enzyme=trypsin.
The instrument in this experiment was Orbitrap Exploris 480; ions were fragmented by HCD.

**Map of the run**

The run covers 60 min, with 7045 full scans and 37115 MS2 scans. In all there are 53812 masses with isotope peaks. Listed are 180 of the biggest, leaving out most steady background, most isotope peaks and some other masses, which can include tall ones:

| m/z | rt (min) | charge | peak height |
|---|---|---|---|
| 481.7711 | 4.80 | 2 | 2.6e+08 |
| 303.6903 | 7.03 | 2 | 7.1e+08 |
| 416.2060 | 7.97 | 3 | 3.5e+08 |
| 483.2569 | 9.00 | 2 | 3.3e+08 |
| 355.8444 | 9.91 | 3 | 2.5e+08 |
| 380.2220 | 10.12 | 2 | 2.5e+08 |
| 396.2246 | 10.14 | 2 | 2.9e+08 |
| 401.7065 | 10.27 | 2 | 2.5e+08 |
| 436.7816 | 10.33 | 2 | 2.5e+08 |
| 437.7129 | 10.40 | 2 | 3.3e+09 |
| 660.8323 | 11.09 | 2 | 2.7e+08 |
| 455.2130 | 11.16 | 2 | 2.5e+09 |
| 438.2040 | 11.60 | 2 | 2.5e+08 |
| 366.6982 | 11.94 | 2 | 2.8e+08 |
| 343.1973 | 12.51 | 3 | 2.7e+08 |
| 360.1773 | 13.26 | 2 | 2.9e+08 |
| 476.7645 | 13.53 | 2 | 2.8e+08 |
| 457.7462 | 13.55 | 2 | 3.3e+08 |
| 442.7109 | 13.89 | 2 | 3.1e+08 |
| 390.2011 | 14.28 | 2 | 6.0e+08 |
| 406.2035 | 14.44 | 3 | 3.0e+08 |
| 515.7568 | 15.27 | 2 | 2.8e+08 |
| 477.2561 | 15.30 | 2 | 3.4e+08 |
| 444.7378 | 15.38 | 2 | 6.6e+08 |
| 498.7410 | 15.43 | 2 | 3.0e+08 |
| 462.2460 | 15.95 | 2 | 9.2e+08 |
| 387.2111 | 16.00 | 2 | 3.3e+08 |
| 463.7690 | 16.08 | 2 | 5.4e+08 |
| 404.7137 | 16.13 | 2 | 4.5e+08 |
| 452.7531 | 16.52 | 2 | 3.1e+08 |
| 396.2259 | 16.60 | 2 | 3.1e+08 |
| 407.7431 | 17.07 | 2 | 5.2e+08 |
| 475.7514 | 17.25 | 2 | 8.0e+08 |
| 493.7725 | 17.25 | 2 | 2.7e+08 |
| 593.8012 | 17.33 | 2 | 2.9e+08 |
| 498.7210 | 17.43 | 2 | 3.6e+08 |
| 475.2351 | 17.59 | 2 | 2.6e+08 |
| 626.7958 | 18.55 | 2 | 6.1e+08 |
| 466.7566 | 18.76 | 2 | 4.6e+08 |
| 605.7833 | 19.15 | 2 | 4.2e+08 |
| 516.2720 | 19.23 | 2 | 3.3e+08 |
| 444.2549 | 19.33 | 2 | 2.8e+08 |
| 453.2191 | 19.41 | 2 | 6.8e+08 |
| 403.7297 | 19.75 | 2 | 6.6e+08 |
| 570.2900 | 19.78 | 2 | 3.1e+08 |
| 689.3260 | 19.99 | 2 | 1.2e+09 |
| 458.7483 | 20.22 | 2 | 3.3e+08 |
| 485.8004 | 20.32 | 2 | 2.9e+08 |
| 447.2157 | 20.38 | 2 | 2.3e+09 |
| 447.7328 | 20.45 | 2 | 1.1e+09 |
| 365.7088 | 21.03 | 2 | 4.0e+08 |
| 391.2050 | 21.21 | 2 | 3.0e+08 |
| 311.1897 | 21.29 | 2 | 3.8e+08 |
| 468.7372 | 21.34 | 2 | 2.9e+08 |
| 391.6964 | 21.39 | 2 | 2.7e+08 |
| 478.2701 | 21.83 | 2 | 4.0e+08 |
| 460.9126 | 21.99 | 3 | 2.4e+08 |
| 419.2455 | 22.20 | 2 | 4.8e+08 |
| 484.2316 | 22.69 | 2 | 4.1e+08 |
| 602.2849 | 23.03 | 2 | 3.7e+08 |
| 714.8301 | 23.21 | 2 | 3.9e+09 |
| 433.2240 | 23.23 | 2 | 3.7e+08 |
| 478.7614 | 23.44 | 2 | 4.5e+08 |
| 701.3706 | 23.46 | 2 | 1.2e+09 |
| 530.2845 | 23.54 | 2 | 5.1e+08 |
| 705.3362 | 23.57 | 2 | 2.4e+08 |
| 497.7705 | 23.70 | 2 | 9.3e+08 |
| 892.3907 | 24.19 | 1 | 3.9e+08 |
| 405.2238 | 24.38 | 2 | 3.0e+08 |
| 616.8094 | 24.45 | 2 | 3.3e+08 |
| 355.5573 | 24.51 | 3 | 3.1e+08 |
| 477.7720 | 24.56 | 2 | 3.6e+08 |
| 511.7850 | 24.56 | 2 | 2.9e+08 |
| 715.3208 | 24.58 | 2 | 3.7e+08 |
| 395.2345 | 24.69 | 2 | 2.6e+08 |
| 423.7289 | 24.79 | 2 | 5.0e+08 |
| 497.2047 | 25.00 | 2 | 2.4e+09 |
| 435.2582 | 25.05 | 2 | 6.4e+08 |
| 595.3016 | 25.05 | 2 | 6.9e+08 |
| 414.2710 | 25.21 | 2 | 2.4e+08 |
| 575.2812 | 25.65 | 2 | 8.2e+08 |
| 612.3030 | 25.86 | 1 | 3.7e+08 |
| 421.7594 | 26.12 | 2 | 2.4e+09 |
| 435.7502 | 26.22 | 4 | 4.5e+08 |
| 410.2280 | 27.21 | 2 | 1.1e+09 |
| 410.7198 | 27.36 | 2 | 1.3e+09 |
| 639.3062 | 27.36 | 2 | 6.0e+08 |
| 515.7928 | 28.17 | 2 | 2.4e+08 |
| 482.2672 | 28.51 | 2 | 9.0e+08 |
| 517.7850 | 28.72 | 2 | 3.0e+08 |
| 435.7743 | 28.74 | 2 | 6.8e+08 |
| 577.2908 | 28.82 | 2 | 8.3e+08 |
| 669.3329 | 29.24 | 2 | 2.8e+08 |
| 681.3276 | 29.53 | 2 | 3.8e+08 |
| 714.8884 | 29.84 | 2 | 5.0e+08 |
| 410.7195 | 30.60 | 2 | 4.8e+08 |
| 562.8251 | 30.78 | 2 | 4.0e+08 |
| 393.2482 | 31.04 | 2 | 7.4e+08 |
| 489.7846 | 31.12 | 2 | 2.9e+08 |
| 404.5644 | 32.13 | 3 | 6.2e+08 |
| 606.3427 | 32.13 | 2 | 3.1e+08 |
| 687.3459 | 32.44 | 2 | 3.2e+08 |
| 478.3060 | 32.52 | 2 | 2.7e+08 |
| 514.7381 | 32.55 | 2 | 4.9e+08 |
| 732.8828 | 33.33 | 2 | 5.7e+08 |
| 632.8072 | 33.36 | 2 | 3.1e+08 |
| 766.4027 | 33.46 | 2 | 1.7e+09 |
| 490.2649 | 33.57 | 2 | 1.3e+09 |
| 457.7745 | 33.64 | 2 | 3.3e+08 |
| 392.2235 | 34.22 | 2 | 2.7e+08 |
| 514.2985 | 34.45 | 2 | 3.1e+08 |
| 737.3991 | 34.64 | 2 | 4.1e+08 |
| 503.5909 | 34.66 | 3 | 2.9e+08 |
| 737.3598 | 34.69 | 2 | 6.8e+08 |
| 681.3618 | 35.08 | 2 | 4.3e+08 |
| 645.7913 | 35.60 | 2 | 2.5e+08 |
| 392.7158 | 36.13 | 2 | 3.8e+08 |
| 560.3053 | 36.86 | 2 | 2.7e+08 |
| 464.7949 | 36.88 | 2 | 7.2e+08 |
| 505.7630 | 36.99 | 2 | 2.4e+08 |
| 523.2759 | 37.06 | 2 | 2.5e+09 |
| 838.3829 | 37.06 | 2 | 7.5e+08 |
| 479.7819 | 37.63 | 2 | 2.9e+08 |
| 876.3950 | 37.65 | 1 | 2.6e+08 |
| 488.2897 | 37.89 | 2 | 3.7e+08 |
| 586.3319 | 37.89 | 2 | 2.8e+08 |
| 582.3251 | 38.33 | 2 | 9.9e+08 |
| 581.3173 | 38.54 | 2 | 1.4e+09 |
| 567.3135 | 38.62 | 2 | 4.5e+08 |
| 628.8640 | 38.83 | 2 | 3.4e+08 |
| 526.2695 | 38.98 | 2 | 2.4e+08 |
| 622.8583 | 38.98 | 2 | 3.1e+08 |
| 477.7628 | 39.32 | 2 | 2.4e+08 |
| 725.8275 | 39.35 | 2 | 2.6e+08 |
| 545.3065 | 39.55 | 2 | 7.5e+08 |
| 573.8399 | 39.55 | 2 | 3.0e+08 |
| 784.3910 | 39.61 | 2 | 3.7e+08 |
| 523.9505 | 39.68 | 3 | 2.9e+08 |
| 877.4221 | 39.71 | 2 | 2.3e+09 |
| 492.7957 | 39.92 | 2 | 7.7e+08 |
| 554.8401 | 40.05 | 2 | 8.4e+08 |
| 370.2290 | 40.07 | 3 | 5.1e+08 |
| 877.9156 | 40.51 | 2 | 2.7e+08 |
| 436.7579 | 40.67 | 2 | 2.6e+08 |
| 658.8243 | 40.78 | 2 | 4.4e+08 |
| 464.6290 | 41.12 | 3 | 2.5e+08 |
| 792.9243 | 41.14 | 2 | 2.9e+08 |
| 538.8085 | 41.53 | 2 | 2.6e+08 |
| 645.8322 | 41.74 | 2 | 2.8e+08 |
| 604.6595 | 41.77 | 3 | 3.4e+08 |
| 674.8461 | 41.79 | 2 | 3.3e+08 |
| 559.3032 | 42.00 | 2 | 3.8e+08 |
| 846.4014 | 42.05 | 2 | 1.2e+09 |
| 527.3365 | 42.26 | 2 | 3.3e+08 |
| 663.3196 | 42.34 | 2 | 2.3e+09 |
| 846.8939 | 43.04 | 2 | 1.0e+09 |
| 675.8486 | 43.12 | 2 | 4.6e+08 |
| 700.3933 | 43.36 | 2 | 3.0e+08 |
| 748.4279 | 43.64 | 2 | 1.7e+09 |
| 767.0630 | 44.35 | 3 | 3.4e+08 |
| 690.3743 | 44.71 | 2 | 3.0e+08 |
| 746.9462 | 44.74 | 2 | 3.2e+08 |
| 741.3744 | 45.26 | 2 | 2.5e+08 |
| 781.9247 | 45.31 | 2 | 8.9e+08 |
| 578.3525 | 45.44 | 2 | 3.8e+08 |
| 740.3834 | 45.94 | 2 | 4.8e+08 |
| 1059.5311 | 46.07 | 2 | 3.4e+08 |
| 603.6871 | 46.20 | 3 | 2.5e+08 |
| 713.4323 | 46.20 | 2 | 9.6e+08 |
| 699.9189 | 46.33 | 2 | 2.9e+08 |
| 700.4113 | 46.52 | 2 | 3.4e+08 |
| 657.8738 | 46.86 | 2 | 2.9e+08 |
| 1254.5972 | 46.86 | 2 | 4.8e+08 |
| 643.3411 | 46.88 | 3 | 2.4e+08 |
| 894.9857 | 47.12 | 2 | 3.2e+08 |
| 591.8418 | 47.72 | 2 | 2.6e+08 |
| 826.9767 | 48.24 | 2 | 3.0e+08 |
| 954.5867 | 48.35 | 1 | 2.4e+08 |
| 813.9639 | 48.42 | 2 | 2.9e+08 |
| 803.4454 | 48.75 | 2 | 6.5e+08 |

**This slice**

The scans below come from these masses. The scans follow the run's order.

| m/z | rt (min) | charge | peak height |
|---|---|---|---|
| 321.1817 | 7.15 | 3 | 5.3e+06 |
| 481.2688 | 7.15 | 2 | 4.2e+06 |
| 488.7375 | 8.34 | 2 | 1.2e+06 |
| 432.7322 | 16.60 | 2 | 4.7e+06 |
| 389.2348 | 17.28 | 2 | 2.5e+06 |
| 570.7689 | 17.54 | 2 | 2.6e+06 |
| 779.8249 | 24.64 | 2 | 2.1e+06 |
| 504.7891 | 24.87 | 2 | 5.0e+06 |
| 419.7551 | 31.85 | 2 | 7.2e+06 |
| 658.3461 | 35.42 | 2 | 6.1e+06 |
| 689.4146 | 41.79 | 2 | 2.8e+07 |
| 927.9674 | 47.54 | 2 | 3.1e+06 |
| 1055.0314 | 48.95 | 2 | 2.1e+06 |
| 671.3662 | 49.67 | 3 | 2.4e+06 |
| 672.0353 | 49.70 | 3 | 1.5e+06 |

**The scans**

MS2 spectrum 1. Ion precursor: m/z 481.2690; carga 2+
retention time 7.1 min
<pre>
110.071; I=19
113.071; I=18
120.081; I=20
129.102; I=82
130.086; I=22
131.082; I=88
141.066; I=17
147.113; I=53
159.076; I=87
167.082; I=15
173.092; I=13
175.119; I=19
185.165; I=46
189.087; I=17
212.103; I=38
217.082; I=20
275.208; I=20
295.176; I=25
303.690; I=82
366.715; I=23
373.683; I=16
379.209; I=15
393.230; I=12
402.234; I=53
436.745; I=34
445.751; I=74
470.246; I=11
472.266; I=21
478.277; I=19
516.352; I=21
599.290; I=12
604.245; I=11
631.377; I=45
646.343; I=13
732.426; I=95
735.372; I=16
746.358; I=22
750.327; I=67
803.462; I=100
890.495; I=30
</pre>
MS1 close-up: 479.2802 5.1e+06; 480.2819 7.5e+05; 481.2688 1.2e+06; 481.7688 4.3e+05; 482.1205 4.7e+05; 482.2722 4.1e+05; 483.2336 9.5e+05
Top hit: ASATDQLKK (firm, 99%)
Assignments: 803.462 (y7), 732.426 (y6), 131.082 (a2), 159.076 (b2), 129.102 (y1-H2O), 445.751 (y8++), 402.234 (y7++), 147.113 (y1), 631.377 (y5), 212.103 (b3-H2O), 436.745 (y8-H2O++), 890.495 (y8), 366.715 (y6++), 130.086 (y1-NH3), 472.266 (parent-H2O++), 516.352 (y4), 275.208 (y2), 217.082 (TD internal), 189.087 (TD-CO internal), 141.066 (b2-H2O), 173.092 (AT internal), 393.230 (y7-H2O++)

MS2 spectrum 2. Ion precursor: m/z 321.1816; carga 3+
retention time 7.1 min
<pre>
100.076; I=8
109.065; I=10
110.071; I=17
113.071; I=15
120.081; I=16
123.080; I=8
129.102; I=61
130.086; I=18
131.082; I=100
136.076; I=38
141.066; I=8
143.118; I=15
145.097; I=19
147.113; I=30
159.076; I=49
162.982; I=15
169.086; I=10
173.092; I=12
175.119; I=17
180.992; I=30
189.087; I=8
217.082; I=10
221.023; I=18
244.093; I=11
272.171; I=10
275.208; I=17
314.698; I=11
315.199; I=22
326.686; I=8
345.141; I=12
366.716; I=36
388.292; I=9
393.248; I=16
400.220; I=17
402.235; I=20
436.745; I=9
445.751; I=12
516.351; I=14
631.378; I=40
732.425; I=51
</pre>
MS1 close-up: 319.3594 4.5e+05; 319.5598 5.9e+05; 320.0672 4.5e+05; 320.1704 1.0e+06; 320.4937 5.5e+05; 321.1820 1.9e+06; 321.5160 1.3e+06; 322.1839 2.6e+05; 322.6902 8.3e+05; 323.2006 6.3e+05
Same neutral mass as scan 1, in a different charge state and at about the same time. Recurring here: that scan's y1, y2, y4, y5, y6, y6++, y7++ and y8++.
Top hit: ASATDQLKK (firm, 99%)
Assignments: 131.082 (a2), 129.102 (y1-H2O), 732.425 (y6), 159.076 (b2), 631.378 (y5), 366.716 (y6++), 147.113 (y1), 402.235 (y7++), 145.097 (AT-CO internal), 130.086 (y1-NH3), 275.208 (y2), 516.351 (y4), 445.751 (y8++), 173.092 (AT internal), 345.141 (TDQ internal), 244.093 (DQ internal), 217.082 (TD internal), 388.292 (y3), 436.745 (y8-H2O++), 141.066 (b2-H2O), 189.087 (TD-CO internal)

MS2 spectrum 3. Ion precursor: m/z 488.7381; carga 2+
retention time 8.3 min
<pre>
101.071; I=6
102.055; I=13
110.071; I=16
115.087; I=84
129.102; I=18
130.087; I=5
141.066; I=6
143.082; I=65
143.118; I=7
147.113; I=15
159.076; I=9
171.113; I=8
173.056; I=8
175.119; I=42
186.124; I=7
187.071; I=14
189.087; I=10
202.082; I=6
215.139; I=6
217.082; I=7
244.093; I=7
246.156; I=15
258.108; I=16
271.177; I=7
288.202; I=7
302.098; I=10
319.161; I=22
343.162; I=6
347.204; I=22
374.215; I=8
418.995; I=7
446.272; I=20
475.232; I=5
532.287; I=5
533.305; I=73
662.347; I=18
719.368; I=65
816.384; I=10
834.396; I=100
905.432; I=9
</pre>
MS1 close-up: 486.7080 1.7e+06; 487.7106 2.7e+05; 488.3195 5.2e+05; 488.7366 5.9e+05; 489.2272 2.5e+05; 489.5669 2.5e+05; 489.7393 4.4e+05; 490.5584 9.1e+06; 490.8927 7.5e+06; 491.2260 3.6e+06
Top hit: AADGESVTAR (firm, 99%)
Assignments: 834.396 (y8), 115.087 (a2), 533.305 (y5), 143.082 (b2), 719.368 (y7), 175.119 (y1), 347.204 (y3), 446.272 (y4), 662.347 (y6), 258.108 (b3), 246.156 (y2), 187.071 (AD internal), 102.055 (immonium E), 189.087 (ES-CO internal), 816.384 (y8-H2O), 302.098 (DGE internal), 905.432 (y9), 159.076 (AD-CO internal), 173.056 (DG internal), 217.082 (ES internal), 244.093 (ADG internal)

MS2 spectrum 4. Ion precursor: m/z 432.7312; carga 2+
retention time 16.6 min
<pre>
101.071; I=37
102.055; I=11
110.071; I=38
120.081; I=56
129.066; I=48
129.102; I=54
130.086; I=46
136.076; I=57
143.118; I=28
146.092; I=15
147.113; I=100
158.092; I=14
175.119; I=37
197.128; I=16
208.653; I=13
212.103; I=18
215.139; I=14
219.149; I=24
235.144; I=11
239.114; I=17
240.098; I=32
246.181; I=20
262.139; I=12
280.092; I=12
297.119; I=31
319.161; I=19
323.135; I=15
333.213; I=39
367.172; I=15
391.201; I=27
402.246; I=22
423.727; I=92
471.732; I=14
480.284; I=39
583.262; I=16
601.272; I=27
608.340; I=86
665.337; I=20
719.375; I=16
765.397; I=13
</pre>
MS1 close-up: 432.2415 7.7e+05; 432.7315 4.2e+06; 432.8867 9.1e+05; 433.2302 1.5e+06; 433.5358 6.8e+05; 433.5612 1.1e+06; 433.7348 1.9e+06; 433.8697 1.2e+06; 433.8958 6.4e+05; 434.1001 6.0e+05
Top hit: QQGAFSVK (firm, 99%)
Assignments: 147.113 (y1), 423.727 (parent-H2O++), 608.340 (y6), 120.081 (immonium F), 129.102 (y1-H2O), 129.066 (GA internal), 130.086 (y1-NH3), 333.213 (y3), 480.284 (y4), 101.071 (a1), 240.098 (b2-NH3), 297.119 (b3-NH3), 601.272 (b6-H2O), 246.181 (y2), 239.114 (b2-H2O), 719.375 (y7-NH3), 367.172 (b4-H2O)

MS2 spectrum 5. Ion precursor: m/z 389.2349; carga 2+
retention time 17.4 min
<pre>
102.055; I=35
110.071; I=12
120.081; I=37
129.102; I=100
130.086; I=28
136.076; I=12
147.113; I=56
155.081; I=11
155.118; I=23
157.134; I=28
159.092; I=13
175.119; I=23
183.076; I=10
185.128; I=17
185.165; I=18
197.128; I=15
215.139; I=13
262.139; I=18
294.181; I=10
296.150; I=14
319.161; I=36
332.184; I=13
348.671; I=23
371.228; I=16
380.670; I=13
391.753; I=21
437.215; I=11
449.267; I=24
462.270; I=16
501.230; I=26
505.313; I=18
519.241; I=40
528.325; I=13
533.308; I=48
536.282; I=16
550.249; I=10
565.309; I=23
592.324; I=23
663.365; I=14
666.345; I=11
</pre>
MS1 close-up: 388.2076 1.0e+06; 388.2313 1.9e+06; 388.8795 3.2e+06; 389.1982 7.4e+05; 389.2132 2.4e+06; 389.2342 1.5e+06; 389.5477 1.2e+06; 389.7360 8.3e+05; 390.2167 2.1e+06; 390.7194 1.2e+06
Top hit: not identified

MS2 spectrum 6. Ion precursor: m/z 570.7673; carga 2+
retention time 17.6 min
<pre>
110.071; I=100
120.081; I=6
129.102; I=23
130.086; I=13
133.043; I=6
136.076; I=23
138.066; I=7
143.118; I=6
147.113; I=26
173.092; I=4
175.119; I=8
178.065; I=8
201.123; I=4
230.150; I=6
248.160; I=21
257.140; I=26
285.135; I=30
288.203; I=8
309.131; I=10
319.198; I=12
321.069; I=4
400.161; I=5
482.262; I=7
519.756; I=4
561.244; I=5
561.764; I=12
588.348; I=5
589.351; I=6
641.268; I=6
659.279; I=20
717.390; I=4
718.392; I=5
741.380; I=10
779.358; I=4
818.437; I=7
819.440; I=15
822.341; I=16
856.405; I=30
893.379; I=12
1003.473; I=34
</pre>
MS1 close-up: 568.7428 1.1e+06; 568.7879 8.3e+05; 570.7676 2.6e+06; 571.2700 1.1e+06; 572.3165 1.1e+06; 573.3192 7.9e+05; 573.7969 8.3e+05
Top hit: HFDTSAYATK (firm, 99%)
Assignments: 110.071 (immonium H), 1003.473 (y9), 856.405 (y8), 285.135 (b2), 257.140 (a2), 147.113 (y1), 136.076 (immonium Y), 129.102 (y1-H2O), 248.160 (y2), 659.279 (b6), 822.341 (b7), 130.086 (y1-NH3), 893.379 (b8), 319.198 (y3), 561.764 (parent-H2O++), 741.380 (y7), 482.262 (y4), 120.081 (immonium F), 641.268 (b6-H2O), 230.150 (y2-H2O), 400.161 (b3), 173.092 (AT internal)

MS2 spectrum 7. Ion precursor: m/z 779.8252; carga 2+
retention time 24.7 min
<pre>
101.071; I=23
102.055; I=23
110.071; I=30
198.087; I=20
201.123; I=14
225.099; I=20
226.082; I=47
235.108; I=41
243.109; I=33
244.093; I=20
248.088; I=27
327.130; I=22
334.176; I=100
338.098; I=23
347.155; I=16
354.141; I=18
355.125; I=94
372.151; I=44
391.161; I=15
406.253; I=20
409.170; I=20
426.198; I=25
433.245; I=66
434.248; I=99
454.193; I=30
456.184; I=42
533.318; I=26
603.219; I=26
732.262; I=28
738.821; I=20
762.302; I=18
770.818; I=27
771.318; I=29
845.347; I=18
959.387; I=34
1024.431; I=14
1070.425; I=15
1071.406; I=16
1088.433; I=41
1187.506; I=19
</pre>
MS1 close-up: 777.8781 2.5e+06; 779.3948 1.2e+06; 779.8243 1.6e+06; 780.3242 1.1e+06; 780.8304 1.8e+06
Top hit: QNEVENLEM(+15.99)HNEG (firm, 99%)
Assignments: 355.125 (b3-NH3), 226.082 (b2-NH3), 372.151 (b3), 456.184 (y4), 1088.433 (y9), 959.387 (y8), 243.109 (b2), 110.071 (immonium H), 454.193 (b4-NH3), 771.318 (parent-NH3++), 732.262 (y6), 770.818 (parent-H2O++), 603.219 (y5), 101.071 (a1), 102.055 (immonium E), 225.099 (b2-H2O), 244.093 (NE internal), 1187.506 (y10), 354.141 (b3-H2O), 845.347 (y7), 1071.406 (y9-NH3), 1070.425 (y9-H2O), 1024.431 (y9-CH4SO)

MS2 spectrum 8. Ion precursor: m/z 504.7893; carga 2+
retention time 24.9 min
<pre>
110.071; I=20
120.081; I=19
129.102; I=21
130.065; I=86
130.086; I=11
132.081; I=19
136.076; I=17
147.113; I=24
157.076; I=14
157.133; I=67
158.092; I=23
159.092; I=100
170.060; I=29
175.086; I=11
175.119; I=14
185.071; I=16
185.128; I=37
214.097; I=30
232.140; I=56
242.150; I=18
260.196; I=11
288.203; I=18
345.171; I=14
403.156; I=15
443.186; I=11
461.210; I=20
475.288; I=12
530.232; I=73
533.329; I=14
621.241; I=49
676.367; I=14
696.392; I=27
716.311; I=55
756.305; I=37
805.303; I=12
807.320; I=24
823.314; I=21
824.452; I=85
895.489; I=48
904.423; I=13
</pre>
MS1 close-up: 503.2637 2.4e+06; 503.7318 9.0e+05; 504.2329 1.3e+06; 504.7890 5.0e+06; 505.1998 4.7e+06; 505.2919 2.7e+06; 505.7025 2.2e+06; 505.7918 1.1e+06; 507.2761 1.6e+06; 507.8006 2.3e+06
Top hit: LAGAYATTLK (firm, 99%)
Assignments: 824.452 (y8), 157.133 (a2), 895.489 (y9), 185.128 (b2), 696.392 (y6), 147.113 (y1), 129.102 (y1-H2O), 242.150 (b3), 136.076 (immonium Y), 533.329 (y5), 260.196 (y2), 130.086 (y1-NH3)

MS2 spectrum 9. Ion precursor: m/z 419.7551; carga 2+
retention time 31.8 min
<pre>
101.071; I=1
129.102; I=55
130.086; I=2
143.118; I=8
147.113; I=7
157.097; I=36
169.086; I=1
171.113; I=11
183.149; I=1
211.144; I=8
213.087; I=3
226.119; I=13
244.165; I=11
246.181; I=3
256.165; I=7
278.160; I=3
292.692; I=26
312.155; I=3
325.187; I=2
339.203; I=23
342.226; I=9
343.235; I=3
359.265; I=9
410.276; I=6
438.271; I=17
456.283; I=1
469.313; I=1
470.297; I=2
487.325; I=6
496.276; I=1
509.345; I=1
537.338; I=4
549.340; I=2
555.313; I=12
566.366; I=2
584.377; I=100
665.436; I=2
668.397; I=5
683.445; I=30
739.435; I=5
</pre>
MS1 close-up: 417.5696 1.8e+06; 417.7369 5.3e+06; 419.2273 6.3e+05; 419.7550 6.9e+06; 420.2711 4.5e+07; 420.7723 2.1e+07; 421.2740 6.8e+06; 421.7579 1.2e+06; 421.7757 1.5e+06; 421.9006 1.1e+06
Top hit: VALPDVPK (firm, 99%)
Assignments: 129.102 (y1-H2O), 555.313 (y5), 244.165 (y2), 171.113 (b2), 143.118 (a2), 147.113 (y1), 739.435 (y7), 668.397 (y6), 278.160 (y5++), 343.235 (y3), 130.086 (y1-NH3), 496.276 (b5)

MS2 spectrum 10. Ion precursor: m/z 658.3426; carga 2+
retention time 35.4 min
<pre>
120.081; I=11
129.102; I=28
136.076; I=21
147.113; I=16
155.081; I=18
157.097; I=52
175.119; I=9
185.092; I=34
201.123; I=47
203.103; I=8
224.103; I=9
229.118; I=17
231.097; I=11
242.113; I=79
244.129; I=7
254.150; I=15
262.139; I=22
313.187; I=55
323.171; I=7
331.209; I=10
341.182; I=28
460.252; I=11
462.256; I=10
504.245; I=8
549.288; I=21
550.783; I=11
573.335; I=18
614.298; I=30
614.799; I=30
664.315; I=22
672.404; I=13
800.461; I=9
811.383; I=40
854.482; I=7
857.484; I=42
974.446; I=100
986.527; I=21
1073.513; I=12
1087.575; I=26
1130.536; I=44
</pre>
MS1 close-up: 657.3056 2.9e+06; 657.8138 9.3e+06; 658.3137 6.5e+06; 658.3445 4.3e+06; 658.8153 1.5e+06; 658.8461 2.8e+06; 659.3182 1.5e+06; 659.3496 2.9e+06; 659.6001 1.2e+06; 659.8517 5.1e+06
Top hit: none found

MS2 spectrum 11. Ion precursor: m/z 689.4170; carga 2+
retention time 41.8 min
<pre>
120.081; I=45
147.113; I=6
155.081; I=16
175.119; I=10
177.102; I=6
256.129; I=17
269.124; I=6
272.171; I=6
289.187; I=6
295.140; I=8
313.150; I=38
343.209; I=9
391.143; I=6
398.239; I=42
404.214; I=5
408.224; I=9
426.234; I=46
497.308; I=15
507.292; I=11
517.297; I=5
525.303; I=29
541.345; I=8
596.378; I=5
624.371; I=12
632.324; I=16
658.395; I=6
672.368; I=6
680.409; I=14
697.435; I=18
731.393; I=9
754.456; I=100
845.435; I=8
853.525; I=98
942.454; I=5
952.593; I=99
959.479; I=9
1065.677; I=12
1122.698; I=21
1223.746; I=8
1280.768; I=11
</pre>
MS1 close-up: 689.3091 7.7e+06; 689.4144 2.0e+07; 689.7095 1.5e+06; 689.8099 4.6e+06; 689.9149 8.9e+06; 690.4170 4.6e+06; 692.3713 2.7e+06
Top hit: PGTGIVVGGVVVAPR (firm, 99%)
Assignments: 754.456 (y8), 952.593 (y10), 853.525 (y9), 426.234 (b5), 398.239 (a5), 313.150 (b4), 525.303 (b6), 1122.698 (y12), 697.435 (y7), 256.129 (b3), 155.081 (b2), 497.308 (a6), 680.409 (parent-H2O++), 624.371 (b7), 1065.677 (y11), 1280.768 (y14), 507.292 (b6-H2O), 175.119 (y1), 343.209 (y3), 408.224 (b5-H2O), 541.345 (y5), 295.140 (b4-H2O), 1223.746 (y13), 272.171 (y2), 596.378 (a7)

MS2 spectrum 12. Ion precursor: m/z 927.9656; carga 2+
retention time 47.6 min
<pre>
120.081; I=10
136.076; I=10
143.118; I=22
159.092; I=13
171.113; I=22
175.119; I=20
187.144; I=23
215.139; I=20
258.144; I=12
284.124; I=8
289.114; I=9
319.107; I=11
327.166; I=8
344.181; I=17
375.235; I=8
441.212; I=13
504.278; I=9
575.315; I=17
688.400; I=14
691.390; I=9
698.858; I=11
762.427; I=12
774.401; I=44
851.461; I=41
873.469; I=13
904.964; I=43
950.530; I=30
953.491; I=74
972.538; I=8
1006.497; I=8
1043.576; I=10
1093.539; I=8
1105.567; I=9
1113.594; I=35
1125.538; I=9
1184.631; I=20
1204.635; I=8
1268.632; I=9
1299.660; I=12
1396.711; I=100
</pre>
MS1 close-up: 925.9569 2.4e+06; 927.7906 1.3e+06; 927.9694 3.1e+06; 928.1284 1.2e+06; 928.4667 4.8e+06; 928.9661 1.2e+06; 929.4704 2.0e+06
Top hit: AVSSNPDAYVYLAESIR (firm, 99%)
Assignments: 1396.711 (y12), 851.461 (y7), 1113.594 (y9), 950.530 (y8), 171.113 (b2), 143.118 (a2), 175.119 (y1), 1184.631 (y10), 575.315 (y5), 688.400 (y6), 441.212 (b5-H2O), 1299.660 (y11), 258.144 (b3), 698.858 (y12++), 136.076 (immonium Y), 289.114 (SSN internal), 504.278 (y4), 284.124 (PDA internal), 375.235 (y3), 327.166 (b4-H2O)

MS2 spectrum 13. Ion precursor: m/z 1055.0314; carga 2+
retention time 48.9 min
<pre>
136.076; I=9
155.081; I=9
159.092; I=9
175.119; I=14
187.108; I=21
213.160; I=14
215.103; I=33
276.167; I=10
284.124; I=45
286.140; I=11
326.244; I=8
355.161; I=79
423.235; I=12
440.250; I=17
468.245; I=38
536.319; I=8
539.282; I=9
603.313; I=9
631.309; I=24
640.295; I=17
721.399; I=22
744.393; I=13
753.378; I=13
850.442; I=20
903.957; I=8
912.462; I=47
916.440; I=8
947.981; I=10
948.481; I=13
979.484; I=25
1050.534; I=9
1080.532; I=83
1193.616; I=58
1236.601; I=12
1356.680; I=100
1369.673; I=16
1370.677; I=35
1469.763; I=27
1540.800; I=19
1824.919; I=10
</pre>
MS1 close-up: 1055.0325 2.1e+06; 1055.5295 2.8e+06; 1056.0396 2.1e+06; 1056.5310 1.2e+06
Top hit: DVAPGEAIYITEEGQLFTR (firm, 99%)
Assignments: 1356.680 (y11), 1080.532 (y9), 355.161 (APGE internal), 1193.616 (y10), 912.462 (y16++), 284.124 (PGE internal), 468.245 (PGEAI internal), 215.103 (b2), 1469.763 (y12), 979.484 (y8), 631.309 (PGEAIY internal), 721.399 (y6), 187.108 (a2), 850.442 (y7), 1540.800 (y13), 640.295 (b7), 175.119 (y1), 753.378 (b8), 948.481 (y17++ M+1), 423.235 (y3), 286.140 (b3), 947.981 (y17++), 276.167 (y2), 155.081 (PG internal), 136.076 (immonium Y), 903.957 (y16-NH3++), 536.319 (y4), 916.440 (b9)

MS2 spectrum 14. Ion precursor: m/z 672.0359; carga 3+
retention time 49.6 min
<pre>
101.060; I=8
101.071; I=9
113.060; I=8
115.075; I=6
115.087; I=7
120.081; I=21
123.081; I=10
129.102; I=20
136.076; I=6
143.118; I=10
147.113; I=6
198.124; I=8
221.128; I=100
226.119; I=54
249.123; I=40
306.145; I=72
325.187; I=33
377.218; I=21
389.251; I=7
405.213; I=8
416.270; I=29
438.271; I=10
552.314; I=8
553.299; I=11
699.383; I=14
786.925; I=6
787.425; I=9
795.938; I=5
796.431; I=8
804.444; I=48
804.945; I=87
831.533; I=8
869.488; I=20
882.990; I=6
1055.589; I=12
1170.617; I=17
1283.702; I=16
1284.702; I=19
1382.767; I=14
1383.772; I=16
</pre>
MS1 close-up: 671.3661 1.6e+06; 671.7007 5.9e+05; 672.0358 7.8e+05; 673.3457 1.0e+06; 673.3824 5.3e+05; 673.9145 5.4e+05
Top hit: TFGVPQVIDSVGIFYNKK as its M+2 isotope (firm, 99%)
Assignments: 221.128 (a2), 804.945 (y14++ M+1), 306.145 (b3), 226.119 (PQ internal), 804.444 (y14++), 249.123 (b2), 325.187 (VPQ internal), 120.081 (immonium F), 377.218 (a4), 129.102 (y1-H2O), 869.488 (y7), 1284.702 (y11 M+1), 1170.617 (y10), 1383.772 (y12 M+1), 1283.702 (y11), 699.383 (y5), 1382.767 (y12), 1055.589 (y9), 553.299 (PQVID internal), 438.271 (PQVI internal), 101.071 (immonium Q), 552.314 (y4), 405.213 (b4), 198.124 (PQ-CO internal), 389.251 (y3), 147.113 (y1), 136.076 (immonium Y)

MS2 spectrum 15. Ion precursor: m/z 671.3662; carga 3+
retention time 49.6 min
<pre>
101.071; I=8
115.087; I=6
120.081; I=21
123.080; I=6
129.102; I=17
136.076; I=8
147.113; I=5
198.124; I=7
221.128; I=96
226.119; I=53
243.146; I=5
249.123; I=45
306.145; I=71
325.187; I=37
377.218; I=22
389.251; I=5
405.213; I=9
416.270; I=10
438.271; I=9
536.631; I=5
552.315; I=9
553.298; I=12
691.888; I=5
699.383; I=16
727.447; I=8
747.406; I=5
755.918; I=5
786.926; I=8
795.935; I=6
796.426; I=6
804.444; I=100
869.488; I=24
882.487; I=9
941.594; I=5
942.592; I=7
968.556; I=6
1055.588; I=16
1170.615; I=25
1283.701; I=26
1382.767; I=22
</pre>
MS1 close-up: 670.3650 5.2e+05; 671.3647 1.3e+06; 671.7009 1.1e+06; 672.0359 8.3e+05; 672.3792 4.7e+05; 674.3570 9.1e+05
Top hit: TFGVPQVIDSVGIFYNKK (firm, 99%)
Assignments: 804.444 (y14++), 221.128 (a2), 306.145 (b3), 226.119 (PQ internal), 249.123 (b2), 325.187 (VPQ internal), 1283.701 (y11), 1170.615 (y10), 869.488 (y7), 1382.767 (y12), 377.218 (a4), 120.081 (immonium F), 129.102 (y1-H2O), 1055.588 (y9), 699.383 (y5), 553.298 (PQVID internal), 438.271 (PQVI internal), 552.315 (y4), 405.213 (b4), 882.487 (y16++), 101.071 (immonium Q), 136.076 (immonium Y), 198.124 (PQ-CO internal), 795.935 (y14-NH3++), 968.556 (y8), 389.251 (y3), 747.406 (y13-NH3++), 755.918 (y13++), 147.113 (y1), 691.888 (y12++), 243.146 (NK internal)

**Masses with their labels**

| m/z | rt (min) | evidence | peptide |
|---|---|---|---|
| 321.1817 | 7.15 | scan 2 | ASATDQLKK |
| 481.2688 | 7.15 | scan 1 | ASATDQLKK |
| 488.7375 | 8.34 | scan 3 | AADGESVTAR |
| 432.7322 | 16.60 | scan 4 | QQGAFSVK |
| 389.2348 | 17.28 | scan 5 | unassigned |
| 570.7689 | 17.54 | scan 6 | HFDTSAYATK |
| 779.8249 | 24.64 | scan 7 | QNEVENLEM(+15.99)HNEG |
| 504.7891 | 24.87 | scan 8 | LAGAYATTLK |
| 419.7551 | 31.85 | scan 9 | VALPDVPK |
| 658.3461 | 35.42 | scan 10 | unassigned |
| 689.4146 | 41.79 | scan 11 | PGTGIVVGGVVVAPR |
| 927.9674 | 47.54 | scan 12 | AVSSNPDAYVYLAESIR |
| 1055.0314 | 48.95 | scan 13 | DVAPGEAIYITEEGQLFTR |
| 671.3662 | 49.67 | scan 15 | TFGVPQVIDSVGIFYNKK |
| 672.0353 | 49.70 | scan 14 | TFGVPQVIDSVGIFYNKK as its M+2 isotope |